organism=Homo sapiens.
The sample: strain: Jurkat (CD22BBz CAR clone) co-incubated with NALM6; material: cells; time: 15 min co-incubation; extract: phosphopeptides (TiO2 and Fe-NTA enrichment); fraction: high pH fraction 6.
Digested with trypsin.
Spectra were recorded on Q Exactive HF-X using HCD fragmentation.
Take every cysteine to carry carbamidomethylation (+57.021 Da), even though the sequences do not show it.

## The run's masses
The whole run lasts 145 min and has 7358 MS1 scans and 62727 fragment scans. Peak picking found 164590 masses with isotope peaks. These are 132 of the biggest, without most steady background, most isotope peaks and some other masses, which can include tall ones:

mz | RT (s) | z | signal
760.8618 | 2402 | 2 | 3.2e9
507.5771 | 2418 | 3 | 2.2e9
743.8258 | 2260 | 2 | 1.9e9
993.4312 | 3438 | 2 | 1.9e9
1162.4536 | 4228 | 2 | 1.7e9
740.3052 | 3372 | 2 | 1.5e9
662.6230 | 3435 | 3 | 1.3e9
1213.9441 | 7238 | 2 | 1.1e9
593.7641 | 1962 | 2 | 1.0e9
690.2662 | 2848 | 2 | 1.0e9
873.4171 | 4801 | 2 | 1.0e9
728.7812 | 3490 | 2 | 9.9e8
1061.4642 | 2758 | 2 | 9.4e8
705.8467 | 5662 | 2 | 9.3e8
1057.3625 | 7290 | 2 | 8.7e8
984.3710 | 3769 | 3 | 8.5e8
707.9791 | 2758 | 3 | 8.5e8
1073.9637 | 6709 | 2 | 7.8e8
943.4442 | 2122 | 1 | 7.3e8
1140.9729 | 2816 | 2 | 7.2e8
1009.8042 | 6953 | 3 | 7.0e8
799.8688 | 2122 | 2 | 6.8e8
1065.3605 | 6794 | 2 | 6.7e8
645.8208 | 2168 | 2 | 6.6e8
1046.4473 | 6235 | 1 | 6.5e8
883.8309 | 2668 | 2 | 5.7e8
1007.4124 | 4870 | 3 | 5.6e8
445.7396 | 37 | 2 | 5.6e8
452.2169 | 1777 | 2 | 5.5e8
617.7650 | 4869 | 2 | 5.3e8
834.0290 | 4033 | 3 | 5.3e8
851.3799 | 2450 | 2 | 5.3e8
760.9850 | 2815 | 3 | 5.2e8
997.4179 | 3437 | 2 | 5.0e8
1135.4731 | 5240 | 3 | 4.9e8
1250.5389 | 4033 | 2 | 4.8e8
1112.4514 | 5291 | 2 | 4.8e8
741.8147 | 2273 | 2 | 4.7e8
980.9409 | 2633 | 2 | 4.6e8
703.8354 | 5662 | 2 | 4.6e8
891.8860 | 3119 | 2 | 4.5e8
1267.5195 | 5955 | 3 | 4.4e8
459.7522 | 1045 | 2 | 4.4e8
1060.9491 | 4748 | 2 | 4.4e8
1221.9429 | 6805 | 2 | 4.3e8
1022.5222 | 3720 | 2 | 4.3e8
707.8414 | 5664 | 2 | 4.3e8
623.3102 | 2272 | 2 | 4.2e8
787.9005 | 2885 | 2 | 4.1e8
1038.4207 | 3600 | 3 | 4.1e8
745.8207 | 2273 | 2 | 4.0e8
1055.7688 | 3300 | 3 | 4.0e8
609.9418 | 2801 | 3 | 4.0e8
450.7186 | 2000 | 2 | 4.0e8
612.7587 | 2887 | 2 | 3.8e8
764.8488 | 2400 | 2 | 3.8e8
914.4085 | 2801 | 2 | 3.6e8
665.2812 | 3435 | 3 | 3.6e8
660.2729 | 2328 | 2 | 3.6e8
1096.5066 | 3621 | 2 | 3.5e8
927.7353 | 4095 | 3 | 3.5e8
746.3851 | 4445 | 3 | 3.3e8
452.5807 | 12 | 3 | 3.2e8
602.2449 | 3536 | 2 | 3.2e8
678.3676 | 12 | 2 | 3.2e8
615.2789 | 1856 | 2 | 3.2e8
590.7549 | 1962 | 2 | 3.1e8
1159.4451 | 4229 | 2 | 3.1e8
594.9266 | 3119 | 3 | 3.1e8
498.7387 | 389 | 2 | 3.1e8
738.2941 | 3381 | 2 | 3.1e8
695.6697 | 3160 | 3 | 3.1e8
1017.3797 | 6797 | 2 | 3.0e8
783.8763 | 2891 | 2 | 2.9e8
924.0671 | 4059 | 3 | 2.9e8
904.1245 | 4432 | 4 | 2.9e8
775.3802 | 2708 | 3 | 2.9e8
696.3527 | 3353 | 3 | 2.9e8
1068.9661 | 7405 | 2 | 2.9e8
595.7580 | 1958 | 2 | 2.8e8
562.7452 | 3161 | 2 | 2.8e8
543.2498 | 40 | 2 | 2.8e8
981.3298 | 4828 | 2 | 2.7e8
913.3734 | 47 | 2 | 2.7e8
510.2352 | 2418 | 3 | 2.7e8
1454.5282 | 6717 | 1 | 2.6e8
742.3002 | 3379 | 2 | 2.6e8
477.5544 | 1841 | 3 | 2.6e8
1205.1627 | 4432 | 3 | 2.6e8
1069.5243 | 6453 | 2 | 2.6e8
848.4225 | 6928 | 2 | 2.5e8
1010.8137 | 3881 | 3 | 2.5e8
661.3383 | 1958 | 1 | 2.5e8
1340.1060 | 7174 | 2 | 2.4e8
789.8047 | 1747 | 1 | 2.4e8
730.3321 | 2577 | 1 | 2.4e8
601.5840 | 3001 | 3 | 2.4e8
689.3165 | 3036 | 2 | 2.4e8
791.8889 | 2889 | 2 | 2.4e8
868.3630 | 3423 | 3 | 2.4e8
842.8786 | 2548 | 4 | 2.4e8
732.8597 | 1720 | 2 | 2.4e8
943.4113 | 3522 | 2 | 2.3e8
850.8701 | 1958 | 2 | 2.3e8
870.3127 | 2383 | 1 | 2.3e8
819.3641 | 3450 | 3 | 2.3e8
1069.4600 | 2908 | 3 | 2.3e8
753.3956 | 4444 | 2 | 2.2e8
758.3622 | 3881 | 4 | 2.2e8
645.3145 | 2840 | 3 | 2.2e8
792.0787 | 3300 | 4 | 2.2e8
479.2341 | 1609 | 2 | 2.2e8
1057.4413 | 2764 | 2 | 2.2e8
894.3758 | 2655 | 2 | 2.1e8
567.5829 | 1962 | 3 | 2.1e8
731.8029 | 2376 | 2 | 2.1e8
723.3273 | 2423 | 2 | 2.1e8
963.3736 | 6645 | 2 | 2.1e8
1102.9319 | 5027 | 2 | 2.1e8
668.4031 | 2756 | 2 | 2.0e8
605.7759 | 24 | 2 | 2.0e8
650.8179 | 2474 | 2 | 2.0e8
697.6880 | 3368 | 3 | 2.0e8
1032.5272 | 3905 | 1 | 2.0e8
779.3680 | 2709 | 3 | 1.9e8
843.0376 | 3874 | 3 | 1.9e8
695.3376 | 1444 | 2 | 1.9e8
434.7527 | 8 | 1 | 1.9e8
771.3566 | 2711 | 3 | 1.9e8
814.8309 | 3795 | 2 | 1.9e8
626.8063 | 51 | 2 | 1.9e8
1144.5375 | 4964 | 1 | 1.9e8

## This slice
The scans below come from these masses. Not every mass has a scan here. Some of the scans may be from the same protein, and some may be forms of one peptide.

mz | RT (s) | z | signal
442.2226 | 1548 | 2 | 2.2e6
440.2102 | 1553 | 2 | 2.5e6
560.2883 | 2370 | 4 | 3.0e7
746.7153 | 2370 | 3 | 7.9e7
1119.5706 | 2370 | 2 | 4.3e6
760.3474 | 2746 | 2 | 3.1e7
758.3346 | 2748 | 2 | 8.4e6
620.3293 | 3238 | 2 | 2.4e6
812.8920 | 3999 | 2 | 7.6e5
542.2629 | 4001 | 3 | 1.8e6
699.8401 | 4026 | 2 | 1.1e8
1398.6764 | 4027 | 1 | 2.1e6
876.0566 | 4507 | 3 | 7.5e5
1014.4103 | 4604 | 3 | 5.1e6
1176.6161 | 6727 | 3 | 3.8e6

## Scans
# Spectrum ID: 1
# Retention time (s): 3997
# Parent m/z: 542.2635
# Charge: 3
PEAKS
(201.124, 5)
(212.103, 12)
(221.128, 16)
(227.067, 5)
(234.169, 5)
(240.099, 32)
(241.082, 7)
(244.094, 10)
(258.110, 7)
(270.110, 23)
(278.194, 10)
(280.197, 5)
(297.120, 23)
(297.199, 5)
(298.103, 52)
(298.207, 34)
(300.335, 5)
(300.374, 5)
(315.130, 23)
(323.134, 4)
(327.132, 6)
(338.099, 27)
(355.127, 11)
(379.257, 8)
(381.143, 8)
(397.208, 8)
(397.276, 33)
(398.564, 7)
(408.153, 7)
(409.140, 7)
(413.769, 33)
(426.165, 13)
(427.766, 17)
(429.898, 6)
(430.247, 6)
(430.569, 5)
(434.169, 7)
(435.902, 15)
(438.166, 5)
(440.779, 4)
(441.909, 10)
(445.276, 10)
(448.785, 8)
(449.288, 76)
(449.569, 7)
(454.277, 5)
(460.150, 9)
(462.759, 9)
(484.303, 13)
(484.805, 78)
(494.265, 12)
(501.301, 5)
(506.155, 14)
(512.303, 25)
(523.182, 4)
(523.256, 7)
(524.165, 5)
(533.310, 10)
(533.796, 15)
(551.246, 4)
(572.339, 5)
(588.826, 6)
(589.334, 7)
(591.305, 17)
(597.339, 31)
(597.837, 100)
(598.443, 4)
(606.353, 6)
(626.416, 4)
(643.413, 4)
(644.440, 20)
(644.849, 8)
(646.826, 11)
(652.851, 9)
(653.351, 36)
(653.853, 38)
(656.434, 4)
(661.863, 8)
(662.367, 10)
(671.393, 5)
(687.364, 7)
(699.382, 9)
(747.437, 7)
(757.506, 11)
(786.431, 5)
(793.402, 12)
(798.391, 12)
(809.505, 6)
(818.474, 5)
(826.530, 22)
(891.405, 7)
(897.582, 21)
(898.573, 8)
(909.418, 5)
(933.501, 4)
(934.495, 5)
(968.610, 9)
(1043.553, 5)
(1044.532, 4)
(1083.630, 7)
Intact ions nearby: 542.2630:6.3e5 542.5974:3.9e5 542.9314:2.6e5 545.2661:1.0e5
Ions assigned:
258.110,internal DAA
280.197,y_2-H2O
297.120,internal GEQ-H2O
298.103,b_3-H2O
298.207,y_2
315.130,internal GEQ
379.257,y_6²⁺
397.276,y_3
413.769,y_7-H3PO4²⁺
426.165,b_4-H2O
449.288,y_8-H3PO4²⁺
462.759,y_7²⁺
484.805,y_9-H3PO4²⁺
512.303,y_4
533.796,y_9²⁺
591.305,y_10²⁺
606.353,y_11-H3PO4²⁺
626.416,y_5-H2O
646.826,y_11-NH3²⁺
699.382,y_13-H3PO4²⁺
757.506,y_6
826.530,y_7-H3PO4
968.610,y_9-H3PO4
1083.630,y_10-H3PO4
Match: EGEQDAAS[+79.9663]LK[+4.0251]DVFK[+4.0251], firm, 99%
Source protein: Zinc finger CCCH domain-containing protein 4 (ZC3H4, Q9UPT8)

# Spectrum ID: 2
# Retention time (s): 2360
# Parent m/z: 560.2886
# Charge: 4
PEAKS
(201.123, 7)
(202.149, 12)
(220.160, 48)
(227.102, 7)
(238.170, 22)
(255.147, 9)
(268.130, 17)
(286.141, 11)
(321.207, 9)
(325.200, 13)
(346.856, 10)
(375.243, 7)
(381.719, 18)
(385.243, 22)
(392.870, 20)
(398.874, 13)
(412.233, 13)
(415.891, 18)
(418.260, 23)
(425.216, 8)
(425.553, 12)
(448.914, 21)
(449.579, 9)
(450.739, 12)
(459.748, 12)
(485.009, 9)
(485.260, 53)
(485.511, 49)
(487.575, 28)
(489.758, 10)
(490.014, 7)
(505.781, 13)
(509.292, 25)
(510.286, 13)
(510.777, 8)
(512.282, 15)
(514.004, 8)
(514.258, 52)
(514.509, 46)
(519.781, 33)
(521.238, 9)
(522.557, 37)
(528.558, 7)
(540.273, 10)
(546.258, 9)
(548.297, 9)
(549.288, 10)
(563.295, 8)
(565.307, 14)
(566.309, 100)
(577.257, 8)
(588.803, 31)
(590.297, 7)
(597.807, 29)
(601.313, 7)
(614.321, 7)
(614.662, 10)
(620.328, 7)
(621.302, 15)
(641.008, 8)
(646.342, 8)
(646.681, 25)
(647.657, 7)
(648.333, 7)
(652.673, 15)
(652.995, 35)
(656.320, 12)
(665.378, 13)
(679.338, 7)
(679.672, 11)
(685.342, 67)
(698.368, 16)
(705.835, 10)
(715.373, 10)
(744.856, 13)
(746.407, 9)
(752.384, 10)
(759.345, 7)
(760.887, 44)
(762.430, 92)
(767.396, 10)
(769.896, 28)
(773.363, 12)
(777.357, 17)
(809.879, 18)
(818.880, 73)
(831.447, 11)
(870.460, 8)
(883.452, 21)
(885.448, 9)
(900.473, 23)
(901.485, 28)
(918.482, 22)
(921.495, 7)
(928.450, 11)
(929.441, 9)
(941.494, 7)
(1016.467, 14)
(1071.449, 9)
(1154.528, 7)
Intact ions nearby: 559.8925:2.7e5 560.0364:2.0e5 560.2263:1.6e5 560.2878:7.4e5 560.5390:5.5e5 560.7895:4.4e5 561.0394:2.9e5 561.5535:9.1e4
Ions assigned:
220.160,y_2-H2O
238.170,y_2
255.147,y_5²⁺
268.130,internal PTS-H2O
286.141,internal PTS
321.207,internal TSK[+4.0251]
325.200,y_3
381.719,y_8²⁺
412.233,y_4
418.260,internal PTSK[+4.0251]
425.216,internal SLHS
459.748,y_10-H3PO4²⁺
509.292,y_5
514.258,y_20⁴⁺
514.509,y_20⁴⁺ iso1
546.258,y_16³⁺
548.297,y_6-H2O
549.288,y_6-NH3
566.309,y_6
577.257,y_11²⁺
590.297,y_17³⁺
621.302,internal PEGSLH
646.342,b_13-H2O²⁺
652.995,y_19³⁺
665.378,y_7
685.342,y_20³⁺
705.835,y_14²⁺
762.430,y_8
769.896,y_16-H3PO4²⁺
809.879,y_16-H2O²⁺
818.880,y_16²⁺
831.447,y_9-H3PO4
918.482,y_10-H3PO4
928.450,y_18²⁺
929.441,y_9
1016.467,y_10
Match: ALPTSK[+4.0251]PEGSLHSS[+79.9663]PVGPSSSK[+4.0251], fair, 80% / ALPTSK[+4.0251]PEGSLHS[+79.9663]SPVGPSSSK[+4.0251], speculative, 15%
The site of the modification is ambiguous.
Source protein: Zinc finger CCCH domain-containing protein 4 (ZC3H4, Q9UPT8)

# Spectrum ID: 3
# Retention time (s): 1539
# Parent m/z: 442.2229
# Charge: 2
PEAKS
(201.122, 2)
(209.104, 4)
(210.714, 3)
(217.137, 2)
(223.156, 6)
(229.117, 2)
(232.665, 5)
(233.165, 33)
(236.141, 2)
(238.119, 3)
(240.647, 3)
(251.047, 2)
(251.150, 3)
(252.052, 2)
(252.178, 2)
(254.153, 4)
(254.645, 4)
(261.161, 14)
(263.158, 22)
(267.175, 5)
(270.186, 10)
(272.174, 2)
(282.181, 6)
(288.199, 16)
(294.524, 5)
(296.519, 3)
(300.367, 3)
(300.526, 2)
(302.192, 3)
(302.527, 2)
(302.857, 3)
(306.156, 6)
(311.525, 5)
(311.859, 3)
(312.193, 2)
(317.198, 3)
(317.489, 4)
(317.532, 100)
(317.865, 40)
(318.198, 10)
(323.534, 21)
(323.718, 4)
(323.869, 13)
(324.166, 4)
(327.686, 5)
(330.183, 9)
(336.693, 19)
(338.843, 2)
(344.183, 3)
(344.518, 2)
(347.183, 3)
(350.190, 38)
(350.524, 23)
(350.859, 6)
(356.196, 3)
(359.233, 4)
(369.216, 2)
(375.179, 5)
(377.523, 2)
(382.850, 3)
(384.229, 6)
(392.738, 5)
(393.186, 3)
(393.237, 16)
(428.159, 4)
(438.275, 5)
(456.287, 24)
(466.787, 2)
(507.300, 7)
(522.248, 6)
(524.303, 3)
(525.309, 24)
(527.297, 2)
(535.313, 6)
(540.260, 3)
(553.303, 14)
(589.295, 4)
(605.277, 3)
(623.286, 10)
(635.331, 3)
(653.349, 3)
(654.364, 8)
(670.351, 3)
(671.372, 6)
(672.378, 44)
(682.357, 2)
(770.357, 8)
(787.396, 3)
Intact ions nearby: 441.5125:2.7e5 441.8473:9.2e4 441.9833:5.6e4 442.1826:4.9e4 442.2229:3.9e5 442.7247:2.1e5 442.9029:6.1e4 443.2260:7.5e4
Ions assigned:
233.165,a_2
261.161,b_2
263.158,y_5-H3PO4²⁺
270.186,y_2-H2O
288.199,y_2
306.156,internal PAH
330.183,b_3-H3PO4
336.693,y_6-H3PO4²⁺
359.233,y_3
393.237,prec-H3PO4²⁺
428.159,b_3
438.275,y_4-H2O
456.287,y_4
525.309,y_5-H3PO4
605.277,y_5-H2O
623.286,y_5
635.331,b_6-H3PO4
672.378,y_6-H3PO4
770.357,y_6
Match: LFS[+79.9663]PAHK[+4.0251], firm, 99%
Source protein: Endonuclease 8-like 3 (NEIL3, Q8TAT5)

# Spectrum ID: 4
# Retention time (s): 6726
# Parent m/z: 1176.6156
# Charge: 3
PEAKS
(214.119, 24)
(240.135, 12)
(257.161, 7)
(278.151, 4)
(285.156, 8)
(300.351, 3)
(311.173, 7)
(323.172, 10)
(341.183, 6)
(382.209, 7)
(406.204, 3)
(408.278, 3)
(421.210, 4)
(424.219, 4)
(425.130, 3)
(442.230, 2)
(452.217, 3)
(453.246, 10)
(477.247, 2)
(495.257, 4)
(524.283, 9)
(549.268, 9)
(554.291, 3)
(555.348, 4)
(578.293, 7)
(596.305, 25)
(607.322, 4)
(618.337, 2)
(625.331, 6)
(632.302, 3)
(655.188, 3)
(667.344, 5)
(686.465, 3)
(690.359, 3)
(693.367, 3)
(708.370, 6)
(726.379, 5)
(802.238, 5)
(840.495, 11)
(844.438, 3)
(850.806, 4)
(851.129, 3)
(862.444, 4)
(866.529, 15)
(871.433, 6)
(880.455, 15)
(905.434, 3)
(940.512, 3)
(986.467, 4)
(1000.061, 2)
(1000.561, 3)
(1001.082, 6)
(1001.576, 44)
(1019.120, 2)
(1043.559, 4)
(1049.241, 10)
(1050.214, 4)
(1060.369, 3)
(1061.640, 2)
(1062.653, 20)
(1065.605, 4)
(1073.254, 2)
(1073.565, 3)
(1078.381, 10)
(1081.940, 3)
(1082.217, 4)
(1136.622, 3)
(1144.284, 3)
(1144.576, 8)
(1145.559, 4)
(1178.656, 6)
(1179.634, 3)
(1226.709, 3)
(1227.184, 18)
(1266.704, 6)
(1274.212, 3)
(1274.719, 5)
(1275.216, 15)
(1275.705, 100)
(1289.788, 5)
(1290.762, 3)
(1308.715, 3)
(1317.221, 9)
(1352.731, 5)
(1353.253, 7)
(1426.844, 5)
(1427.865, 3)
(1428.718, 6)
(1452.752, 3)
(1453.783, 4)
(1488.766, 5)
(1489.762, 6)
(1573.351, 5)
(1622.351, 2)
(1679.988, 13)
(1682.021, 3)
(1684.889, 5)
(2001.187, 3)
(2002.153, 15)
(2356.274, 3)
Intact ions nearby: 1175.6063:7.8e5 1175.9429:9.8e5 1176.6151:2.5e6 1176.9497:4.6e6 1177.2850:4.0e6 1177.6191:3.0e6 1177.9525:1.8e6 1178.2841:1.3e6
Ions assigned:
214.119,b_3
240.135,internal AAP
257.161,a_4
285.156,b_4
311.173,internal AAAP
323.172,internal PPQ
341.183,internal PAAT
382.209,b_5
408.278,y_4
421.210,internal PPPE
442.230,internal PAATT
452.217,internal PPEGA
453.246,b_6
477.247,internal PPQPG
524.283,b_7
549.268,internal PPPEGA
555.348,y_5
607.322,b_8-H2O
618.337,internal PGVHNL
625.331,b_8
708.370,b_9-H2O
726.379,b_9
840.495,y_16²⁺
866.529,y_8
880.455,b_11-H3PO4
1001.576,y_19²⁺
1062.653,y_10
1065.605,y_21²⁺
1178.656,y_23²⁺
1227.184,y_24²⁺
1266.704,y_25-H2O²⁺
1275.705,y_25²⁺
1289.788,y_12
1317.221,y_26-H3PO4²⁺
1352.731,y_27-H3PO4²⁺
1426.844,y_13
1428.718,b_17-H3PO4
1453.783,y_29-H3PO4²⁺
1573.351,y_32-H3PO4²⁺
1622.351,y_32²⁺
1679.988,y_16
2002.153,y_19
Match: AAAAPAATTAT[+79.9663]PPPEGAPPQPGVHNLPVPTLFGTVK[+4.0251], firm, 99%
Source protein: Zinc finger CCCH domain-containing protein 4 (ZC3H4, Q9UPT8)

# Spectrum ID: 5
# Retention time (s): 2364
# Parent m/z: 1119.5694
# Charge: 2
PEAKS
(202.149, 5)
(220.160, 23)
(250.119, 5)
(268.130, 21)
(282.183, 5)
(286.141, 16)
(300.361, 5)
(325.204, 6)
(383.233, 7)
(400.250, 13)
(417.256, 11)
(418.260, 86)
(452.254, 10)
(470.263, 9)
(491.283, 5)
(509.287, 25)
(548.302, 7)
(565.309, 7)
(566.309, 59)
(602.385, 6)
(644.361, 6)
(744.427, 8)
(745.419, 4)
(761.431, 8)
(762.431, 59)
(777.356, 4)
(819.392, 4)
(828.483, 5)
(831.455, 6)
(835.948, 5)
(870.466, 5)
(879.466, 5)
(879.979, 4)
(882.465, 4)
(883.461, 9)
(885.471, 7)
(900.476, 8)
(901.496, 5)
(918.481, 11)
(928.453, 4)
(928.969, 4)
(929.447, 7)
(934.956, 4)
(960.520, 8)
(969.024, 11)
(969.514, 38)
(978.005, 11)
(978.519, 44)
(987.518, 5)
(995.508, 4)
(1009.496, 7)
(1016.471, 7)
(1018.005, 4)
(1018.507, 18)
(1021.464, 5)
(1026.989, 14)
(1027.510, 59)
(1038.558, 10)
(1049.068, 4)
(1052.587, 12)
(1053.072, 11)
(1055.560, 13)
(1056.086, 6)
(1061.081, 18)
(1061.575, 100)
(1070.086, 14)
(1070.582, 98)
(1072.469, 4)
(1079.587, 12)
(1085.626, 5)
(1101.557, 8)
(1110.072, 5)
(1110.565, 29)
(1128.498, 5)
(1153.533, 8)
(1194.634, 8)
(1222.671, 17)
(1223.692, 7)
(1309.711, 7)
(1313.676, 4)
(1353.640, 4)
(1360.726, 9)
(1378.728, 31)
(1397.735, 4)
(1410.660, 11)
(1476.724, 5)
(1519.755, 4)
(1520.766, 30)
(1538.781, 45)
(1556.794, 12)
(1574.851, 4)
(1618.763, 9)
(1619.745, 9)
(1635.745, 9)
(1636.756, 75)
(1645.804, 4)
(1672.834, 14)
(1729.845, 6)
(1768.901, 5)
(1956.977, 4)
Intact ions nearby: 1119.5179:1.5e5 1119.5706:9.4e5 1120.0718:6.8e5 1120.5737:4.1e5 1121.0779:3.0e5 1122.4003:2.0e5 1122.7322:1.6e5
Ions assigned:
220.160,y_2-H2O
268.130,internal PTS-H2O
282.183,b_3
286.141,internal PTS
325.204,y_3
383.233,b_4
418.260,internal PTSK[+4.0251]
452.254,b_5-H2O
470.263,b_5
491.283,y_5-H2O
509.287,y_5
548.302,y_6-H2O
566.309,y_6
602.385,b_6
644.361,internal PTSK[+4.0251]PE
744.427,y_8-H2O
745.419,y_8-NH3
762.431,y_8
828.483,b_8
831.455,y_9-H3PO4
835.948,y_17-H3PO4²⁺
879.466,y_18-H3PO4²⁺
918.481,y_10-H3PO4
928.453,y_18²⁺
929.447,y_9
978.519,y_20-H3PO4²⁺
995.508,b_21-H3PO4²⁺
1016.471,y_10
1018.507,y_20-H2O²⁺
1027.510,y_20²⁺
1055.560,y_11-H3PO4
1070.582,prec-H3PO4²⁺
1085.626,b_11
1110.565,prec-H2O²⁺
1153.533,y_11
1222.671,b_12
1309.711,b_13
1353.640,y_13
1378.728,b_14-H3PO4
1410.660,y_14
1476.724,b_14
1538.781,y_16-H3PO4
1574.851,b_16-H3PO4
1618.763,y_16-H2O
1619.745,y_16-NH3
1636.756,y_16
1672.834,b_16
1729.845,b_17
1768.901,y_17
1956.977,y_19
Match: ALPTSK[+4.0251]PEGSLHSS[+79.9663]PVGPSSSK[+4.0251], firm, 99%
Source protein: Zinc finger CCCH domain-containing protein 4 (ZC3H4, Q9UPT8)

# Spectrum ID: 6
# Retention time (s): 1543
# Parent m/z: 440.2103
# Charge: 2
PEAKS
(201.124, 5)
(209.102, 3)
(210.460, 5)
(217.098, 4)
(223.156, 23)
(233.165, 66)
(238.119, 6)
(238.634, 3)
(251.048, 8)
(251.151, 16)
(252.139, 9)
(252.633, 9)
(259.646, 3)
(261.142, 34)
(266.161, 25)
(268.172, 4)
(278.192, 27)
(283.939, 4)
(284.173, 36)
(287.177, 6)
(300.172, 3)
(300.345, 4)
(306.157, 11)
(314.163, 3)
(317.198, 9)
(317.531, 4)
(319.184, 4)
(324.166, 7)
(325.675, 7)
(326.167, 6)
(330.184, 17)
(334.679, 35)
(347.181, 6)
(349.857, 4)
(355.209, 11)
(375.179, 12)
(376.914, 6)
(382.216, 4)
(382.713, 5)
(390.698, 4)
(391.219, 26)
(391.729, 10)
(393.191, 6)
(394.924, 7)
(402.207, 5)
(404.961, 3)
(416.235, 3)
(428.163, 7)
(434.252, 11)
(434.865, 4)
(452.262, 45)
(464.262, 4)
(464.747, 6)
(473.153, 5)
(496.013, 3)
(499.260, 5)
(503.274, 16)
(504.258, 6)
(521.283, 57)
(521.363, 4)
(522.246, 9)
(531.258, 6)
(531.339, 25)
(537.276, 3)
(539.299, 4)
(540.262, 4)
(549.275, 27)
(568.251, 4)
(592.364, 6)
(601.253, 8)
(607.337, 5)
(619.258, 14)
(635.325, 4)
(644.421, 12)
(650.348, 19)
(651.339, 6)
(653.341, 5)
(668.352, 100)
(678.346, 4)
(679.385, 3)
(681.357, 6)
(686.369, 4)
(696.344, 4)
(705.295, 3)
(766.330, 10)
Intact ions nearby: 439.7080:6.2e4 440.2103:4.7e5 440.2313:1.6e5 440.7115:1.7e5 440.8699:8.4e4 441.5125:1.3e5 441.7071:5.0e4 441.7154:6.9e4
Against scan 3, the neutral mass is about 4.03 Da lighter. The peaks in common include scan 3's b_3. Moved by the same mass: scan 3's y_2 to 284.173, y_3 to 355.209, y_4 to 452.262, y_5 to 619.258, y_6 to 766.330.
Ions assigned:
209.102,internal AH
233.165,a_2
261.142,y_5-H3PO4²⁺
266.161,y_2-H2O
284.173,y_2
306.157,internal PAH
330.184,b_3-H3PO4
334.679,y_6-H3PO4²⁺
355.209,y_3
391.219,prec-H3PO4²⁺
428.163,b_3
434.252,y_4-H2O
452.262,y_4
473.153,internal S[+79.9663]PAH
521.283,y_5-H3PO4
601.253,y_5-H2O
619.258,y_5
635.325,b_6-H3PO4
668.352,y_6-H3PO4
766.330,y_6
Match: LFS[+79.9663]PAHK, firm, 98%
Source protein: Endonuclease 8-like 3 (NEIL3, Q8TAT5)

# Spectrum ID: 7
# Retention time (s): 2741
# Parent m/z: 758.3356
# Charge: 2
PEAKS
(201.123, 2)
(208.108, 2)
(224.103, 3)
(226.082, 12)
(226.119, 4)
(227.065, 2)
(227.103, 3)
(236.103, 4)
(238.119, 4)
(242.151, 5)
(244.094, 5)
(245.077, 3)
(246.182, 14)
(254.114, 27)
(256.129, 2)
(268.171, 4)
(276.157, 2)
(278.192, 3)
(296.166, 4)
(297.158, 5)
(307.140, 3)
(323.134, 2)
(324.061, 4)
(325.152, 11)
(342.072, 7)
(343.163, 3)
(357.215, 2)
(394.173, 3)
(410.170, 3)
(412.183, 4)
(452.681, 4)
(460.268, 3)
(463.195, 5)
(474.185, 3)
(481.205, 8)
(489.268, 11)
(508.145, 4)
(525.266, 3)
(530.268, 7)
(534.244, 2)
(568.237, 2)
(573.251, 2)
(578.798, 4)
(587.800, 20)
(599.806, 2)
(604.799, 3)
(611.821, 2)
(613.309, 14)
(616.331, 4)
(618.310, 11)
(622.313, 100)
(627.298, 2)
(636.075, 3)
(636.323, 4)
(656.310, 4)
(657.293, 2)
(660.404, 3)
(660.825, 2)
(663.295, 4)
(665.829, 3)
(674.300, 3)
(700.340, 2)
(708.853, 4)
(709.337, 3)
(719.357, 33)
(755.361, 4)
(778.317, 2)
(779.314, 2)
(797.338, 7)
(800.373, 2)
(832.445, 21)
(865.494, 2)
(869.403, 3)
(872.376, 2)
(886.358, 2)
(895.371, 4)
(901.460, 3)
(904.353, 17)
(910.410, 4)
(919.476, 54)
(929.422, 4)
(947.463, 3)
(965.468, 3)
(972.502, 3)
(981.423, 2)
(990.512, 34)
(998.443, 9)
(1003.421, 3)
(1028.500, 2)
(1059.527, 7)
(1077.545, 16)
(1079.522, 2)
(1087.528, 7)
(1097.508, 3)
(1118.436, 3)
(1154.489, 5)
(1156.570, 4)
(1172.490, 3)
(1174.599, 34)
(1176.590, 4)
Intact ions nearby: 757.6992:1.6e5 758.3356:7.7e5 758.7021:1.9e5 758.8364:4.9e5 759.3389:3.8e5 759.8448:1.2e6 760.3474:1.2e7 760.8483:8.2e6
Ions assigned:
201.123,internal SL
238.119,internal PSA-H2O
244.094,b_3-H3PO4
246.182,y_2
256.129,internal PSA
324.061,b_3-H2O
325.152,internal NEV-H2O
342.072,b_3
343.163,internal NEV
357.215,y_3-H2O
474.185,internal TENE
489.268,y_4
508.145,b_5-H2O
530.268,y_10-H2O²⁺
578.798,y_11-H2O²⁺
587.800,y_11²⁺
618.310,y_5
622.313,y_12-H3PO4²⁺
665.829,y_13-H3PO4²⁺
719.357,y_6
832.445,y_7
901.460,y_8-H2O
919.476,y_8
929.422,b_10-H3PO4
972.502,y_9-H2O
990.512,y_9
1059.527,y_10-H2O
1077.545,y_10
1174.599,y_11
Match: SSS[+79.9663]PSASLTENEVK, good, 95%
Source protein: Isoform 5 of Histone-lysine N-methyltransferase NSD2 (NSD2, O96028-5)

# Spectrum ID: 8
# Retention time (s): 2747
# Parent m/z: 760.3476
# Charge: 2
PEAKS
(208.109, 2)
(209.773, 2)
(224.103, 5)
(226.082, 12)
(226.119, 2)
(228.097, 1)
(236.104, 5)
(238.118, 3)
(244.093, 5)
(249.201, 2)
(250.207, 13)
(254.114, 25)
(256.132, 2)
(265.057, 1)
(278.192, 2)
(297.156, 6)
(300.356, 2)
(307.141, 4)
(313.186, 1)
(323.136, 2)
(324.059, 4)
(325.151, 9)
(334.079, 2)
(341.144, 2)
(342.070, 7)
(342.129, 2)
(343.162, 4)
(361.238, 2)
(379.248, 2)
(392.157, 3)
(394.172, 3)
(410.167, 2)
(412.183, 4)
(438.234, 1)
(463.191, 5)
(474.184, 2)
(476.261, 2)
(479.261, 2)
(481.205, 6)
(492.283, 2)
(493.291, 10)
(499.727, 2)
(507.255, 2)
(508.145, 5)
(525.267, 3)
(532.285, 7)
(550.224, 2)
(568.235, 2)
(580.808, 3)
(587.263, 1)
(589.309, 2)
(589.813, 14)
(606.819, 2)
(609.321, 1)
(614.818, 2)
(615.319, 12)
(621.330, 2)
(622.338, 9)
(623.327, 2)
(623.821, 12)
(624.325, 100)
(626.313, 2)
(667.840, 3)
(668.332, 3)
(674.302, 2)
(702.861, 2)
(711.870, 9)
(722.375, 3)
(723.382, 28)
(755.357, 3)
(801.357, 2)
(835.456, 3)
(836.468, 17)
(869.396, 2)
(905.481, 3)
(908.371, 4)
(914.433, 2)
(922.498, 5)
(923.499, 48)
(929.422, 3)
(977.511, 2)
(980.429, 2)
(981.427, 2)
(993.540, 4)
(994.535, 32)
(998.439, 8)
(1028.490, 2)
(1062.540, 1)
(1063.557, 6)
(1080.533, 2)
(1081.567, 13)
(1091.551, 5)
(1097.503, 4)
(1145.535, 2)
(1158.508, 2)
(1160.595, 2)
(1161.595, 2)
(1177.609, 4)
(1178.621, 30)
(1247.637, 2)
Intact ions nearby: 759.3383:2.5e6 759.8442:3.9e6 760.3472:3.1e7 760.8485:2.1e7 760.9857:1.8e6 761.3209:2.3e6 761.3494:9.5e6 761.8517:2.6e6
Relative to scan 7, this peptide measures about 4.02 Da heavier. The peaks in common include that scan's b_3. Moved by the same mass: that scan's y_2 to 250.207, y_4 to 493.291, y_5 to 622.338, y_6 to 723.382, y_7 to 836.468.
Ions assigned:
238.118,internal PSA-H2O
244.093,b_3-H3PO4
250.207,y_2
256.132,internal PSA
265.057,internal S[+79.9663]P
324.059,b_3-H2O
325.151,internal NEV-H2O
341.144,b_4-H3PO4
342.070,b_3
343.162,internal NEV
361.238,y_3-H2O
379.248,y_3
474.184,internal TENE
476.261,y_4-NH3
493.291,y_4
508.145,b_5-H2O
532.285,y_10-H2O²⁺
580.808,y_11-H2O²⁺
589.813,y_11²⁺
622.338,y_5
624.325,y_12-H3PO4²⁺
667.840,y_13-H3PO4²⁺
723.382,y_6
836.468,y_7
905.481,y_8-H2O
923.499,y_8
929.422,b_10-H3PO4
977.511,y_9-NH3
994.535,y_9
1063.557,y_10-H2O
1081.567,y_10
1161.595,y_11-NH3
1178.621,y_11
1247.637,y_12-H3PO4
Match: SSS[+79.9663]PSASLTENEVK[+4.0251], firm, 98%
Source protein: Isoform 5 of Histone-lysine N-methyltransferase NSD2 (NSD2, O96028-5)

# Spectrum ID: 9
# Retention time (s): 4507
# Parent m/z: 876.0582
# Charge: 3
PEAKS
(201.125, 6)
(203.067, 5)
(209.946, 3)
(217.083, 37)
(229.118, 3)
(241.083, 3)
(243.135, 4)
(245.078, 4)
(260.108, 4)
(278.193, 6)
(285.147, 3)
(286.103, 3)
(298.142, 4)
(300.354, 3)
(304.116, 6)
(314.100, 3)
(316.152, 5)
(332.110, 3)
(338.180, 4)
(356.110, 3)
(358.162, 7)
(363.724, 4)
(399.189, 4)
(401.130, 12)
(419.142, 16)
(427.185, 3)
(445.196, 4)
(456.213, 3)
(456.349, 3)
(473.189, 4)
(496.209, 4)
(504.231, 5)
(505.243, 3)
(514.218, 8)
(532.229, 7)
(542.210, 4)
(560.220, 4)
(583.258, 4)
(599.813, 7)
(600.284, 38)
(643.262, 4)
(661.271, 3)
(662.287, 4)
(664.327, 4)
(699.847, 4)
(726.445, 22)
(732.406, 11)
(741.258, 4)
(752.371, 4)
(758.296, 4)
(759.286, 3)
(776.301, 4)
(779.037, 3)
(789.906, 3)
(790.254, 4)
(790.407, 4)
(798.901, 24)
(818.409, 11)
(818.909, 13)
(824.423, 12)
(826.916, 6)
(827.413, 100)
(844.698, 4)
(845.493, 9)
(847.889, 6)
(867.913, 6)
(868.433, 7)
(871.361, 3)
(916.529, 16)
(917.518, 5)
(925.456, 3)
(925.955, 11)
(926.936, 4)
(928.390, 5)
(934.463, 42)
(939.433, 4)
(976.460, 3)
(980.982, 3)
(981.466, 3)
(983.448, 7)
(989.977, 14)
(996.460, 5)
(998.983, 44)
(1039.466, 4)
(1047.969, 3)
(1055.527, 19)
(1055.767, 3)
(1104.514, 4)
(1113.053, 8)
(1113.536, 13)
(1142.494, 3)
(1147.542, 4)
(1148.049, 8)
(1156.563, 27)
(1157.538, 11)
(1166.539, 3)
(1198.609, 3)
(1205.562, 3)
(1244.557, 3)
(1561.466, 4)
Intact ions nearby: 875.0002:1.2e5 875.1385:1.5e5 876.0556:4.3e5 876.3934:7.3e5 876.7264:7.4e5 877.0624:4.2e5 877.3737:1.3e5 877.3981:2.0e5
Ions assigned:
201.125,internal DL-CO
203.067,internal SD
217.083,b_2
229.118,internal DL
243.135,internal LE
245.078,internal ED
286.103,b_3-H2O
298.142,internal SDL-H2O
304.116,b_3
314.100,internal ESD-H2O
316.152,internal SDL
332.110,internal ESD
358.162,internal DLE
363.724,y_7-H3PO4²⁺
399.189,internal PTAE
401.130,b_4-H2O
419.142,b_4
445.196,internal ESDL
456.349,y_3
473.189,internal DLED
504.231,a_5
514.218,b_5-H2O
532.229,b_5
599.813,y_11-H3PO4²⁺
643.262,b_6-H2O
661.271,b_6
664.327,y_12-H3PO4²⁺
699.847,y_13-H3PO4²⁺
726.445,y_7-H3PO4
758.296,b_7-H2O
776.301,b_7
798.901,y_15-H3PO4²⁺
824.423,y_7
827.413,y_16-H3PO4²⁺
847.889,y_15²⁺
934.463,y_18-H3PO4²⁺
939.433,y_8
983.448,y_18²⁺
996.460,y_9
998.983,y_19-H3PO4²⁺
1039.466,y_19-NH3²⁺
1047.969,y_19²⁺
1055.527,y_20-H3PO4²⁺
1104.514,y_20²⁺
1113.053,y_21-H3PO4²⁺
1156.563,y_22-H3PO4²⁺
1198.609,y_11-H3PO4
1205.562,y_22²⁺
Match: SESDLEDVGPTAEWNGDGSGS[+79.9663]LR[+6.0201]R[+6.0201], tentative, 50% / SESDLEDVGPTAEWNGDGS[+79.9663]GSLR[+6.0201]R[+6.0201], tentative, 50%
The site of the modification is ambiguous.
Source protein: Kinesin light chain 2 (KLC2, Q9H0B6)

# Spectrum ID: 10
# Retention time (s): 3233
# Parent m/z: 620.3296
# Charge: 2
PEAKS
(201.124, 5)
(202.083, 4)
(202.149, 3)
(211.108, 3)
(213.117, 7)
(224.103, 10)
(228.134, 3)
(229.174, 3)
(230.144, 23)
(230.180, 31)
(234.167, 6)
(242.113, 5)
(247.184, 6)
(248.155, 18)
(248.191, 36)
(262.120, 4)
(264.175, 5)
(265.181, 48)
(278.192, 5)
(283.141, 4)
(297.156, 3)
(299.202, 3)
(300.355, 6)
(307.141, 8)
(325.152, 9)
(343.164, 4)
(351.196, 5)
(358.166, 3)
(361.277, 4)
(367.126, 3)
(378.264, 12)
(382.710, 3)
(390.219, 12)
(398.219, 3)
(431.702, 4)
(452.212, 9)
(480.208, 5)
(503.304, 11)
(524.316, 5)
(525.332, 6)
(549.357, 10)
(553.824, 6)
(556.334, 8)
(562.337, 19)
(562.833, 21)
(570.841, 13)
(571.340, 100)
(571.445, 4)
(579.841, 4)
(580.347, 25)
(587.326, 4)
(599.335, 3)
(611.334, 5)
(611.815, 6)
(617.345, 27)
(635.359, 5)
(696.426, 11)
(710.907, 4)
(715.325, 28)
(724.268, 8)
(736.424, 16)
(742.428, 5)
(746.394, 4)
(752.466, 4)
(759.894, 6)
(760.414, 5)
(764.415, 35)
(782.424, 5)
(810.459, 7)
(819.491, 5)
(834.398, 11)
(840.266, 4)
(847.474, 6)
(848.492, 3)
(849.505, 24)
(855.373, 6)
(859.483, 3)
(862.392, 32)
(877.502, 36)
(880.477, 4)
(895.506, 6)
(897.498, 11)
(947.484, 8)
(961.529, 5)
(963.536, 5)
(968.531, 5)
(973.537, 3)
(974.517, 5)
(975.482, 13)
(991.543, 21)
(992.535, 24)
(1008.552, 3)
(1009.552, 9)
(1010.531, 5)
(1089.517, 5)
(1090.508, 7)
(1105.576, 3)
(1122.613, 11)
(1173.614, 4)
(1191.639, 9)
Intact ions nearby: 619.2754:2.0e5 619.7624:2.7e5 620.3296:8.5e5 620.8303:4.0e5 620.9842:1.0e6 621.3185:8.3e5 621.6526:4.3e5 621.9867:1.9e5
Ions assigned:
228.134,internal LN
234.167,b_2
248.155,y_2-NH3
262.120,internal NF
265.181,y_2
358.166,b_6²⁺
378.264,y_3
382.710,b_7-H3PO4²⁺
390.219,b_4-H3PO4
431.702,b_7²⁺
503.304,b_5-H3PO4
525.332,y_4
571.340,prec-H3PO4²⁺
611.334,prec-H2O²⁺
611.815,prec-NH3²⁺
617.345,b_6-H3PO4
715.325,b_6
752.466,y_6
764.415,b_7-H3PO4
834.398,a_7
862.392,b_7
877.502,b_8-H3PO4
947.484,a_8
975.482,b_8
991.543,b_9-H3PO4
1089.517,b_9
Match: R[+6.0201]ASS[+79.9663]LNFLNK[+4.0251], fair, 70% / R[+6.0201]AS[+79.9663]SLNFLNK[+4.0251], speculative, 30%
The site of the modification is ambiguous.
Source protein: Kinesin light chain 2 (KLC2, Q9H0B6)

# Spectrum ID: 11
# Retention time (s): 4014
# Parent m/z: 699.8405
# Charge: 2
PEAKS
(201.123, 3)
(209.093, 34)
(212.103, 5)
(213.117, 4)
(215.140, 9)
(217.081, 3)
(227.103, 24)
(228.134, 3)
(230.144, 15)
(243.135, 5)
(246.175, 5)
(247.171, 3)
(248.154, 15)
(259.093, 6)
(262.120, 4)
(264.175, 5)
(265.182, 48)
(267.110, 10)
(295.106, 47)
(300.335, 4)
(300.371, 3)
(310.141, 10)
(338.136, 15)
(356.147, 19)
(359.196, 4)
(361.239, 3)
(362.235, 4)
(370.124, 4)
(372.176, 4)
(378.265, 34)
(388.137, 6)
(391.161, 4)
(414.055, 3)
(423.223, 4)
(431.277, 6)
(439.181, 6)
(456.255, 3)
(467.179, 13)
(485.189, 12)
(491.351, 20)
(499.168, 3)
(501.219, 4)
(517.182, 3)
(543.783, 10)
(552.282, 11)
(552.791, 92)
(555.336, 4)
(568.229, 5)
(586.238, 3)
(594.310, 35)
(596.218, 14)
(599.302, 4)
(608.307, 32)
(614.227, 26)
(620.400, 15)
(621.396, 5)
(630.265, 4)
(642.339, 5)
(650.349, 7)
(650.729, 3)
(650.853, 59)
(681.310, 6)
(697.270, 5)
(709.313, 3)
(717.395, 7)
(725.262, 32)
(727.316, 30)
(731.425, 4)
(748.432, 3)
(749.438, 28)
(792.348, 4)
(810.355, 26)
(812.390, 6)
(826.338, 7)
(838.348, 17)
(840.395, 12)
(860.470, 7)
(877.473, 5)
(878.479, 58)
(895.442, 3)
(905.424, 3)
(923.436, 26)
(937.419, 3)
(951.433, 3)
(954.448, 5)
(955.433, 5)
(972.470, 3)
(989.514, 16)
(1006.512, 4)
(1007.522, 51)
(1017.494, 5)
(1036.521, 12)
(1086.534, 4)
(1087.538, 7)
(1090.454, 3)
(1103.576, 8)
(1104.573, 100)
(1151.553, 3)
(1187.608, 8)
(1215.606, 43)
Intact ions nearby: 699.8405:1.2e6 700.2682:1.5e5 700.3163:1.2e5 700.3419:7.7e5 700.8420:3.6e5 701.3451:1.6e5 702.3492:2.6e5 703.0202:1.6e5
Ions assigned:
209.093,internal PE-H2O
215.140,internal EI-CO
227.103,internal PE
228.134,internal LN
243.135,internal EI
247.171,y_2-H2O
248.154,y_2-NH3
259.093,internal EE
265.182,y_2
267.110,a_2
295.106,b_2
338.136,internal PEE-H2O
356.147,internal PEE
361.239,y_3-NH3
370.124,internal EEE-H2O
372.176,internal EEI
378.265,y_3
388.137,internal EEE
423.223,b_4-H3PO4
485.189,internal PEEE
491.351,y_4
501.219,internal EEEI
517.182,internal EEEE
543.783,y_9-H2O²⁺
552.791,y_9²⁺
594.310,y_10-H3PO4²⁺
614.227,internal PEEEE
650.853,prec-H3PO4²⁺
681.310,b_6-H3PO4
727.316,internal PEEEEI
731.425,y_6-H2O
749.438,y_6
810.355,b_7-H3PO4
860.470,y_7-H2O
878.479,y_7
923.436,b_8-H3PO4
989.514,y_8-H2O
1007.522,y_8
1036.521,b_9-H3PO4
1104.573,y_9
1187.608,y_10-H3PO4
Match: LT[+79.9663]PEEEEILNK[+4.0251], firm, 99%
Source protein: Small ribosomal subunit protein eS8 (RPS8, P62241)

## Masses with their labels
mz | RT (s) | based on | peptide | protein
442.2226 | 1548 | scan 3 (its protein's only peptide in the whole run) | LFS[+79.9663]PAHK[+4.0251] | NEIL3 (rests on one peptide)
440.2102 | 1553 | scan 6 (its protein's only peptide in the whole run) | LFS[+79.9663]PAHK | NEIL3 (rests on one peptide)
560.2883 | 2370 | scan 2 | ALPTSK[+4.0251]PEGSLHSS[+79.9663]PVGPSSSK[+4.0251] (site uncertain) | ZC3H4
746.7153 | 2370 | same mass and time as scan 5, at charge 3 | ALPTSK[+4.0251]PEGSLHSS[+79.9663]PVGPSSSK[+4.0251] | ZC3H4
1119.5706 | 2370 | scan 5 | ALPTSK[+4.0251]PEGSLHSS[+79.9663]PVGPSSSK[+4.0251] | ZC3H4
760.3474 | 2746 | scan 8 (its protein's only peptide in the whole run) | SSS[+79.9663]PSASLTENEVK[+4.0251] | NSD2 (rests on one peptide)
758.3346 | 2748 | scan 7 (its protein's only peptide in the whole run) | SSS[+79.9663]PSASLTENEVK | NSD2 (rests on one peptide)
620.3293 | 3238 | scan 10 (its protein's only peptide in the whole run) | R[+6.0201]ASS[+79.9663]LNFLNK[+4.0251] (site uncertain) | KLC2 (rests on one peptide)
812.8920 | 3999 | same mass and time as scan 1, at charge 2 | EGEQDAAS[+79.9663]LK[+4.0251]DVFK[+4.0251] | ZC3H4
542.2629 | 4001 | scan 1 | EGEQDAAS[+79.9663]LK[+4.0251]DVFK[+4.0251] | ZC3H4
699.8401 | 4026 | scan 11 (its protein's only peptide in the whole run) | LT[+79.9663]PEEEEILNK[+4.0251] | RPS8 (rests on one peptide)
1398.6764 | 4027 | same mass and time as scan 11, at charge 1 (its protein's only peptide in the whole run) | LT[+79.9663]PEEEEILNK[+4.0251] | RPS8 (rests on one peptide)
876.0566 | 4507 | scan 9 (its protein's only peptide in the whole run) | SESDLEDVGPTAEWNGDGSGS[+79.9663]LR[+6.0201]R[+6.0201] (site uncertain) | KLC2 (rests on one peptide)
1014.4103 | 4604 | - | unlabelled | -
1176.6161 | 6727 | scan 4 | AAAAPAATTAT[+79.9663]PPPEGAPPQPGVHNLPVPTLFGTVK[+4.0251] | ZC3H4

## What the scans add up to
- Scans 1, 2, 4 and 5: 3 peptides of Zinc finger CCCH domain-containing protein 4 (ZC3H4, Q9UPT8). These scans cover residues 895-916, 1225-1260 and 1279-1292 of its 1303 residues.
- Scans 9 and 10: 2 peptides of Kinesin light chain 2 (KLC2, Q9H0B6). These scans cover residues 519-542 and 579-588 of its 622 residues.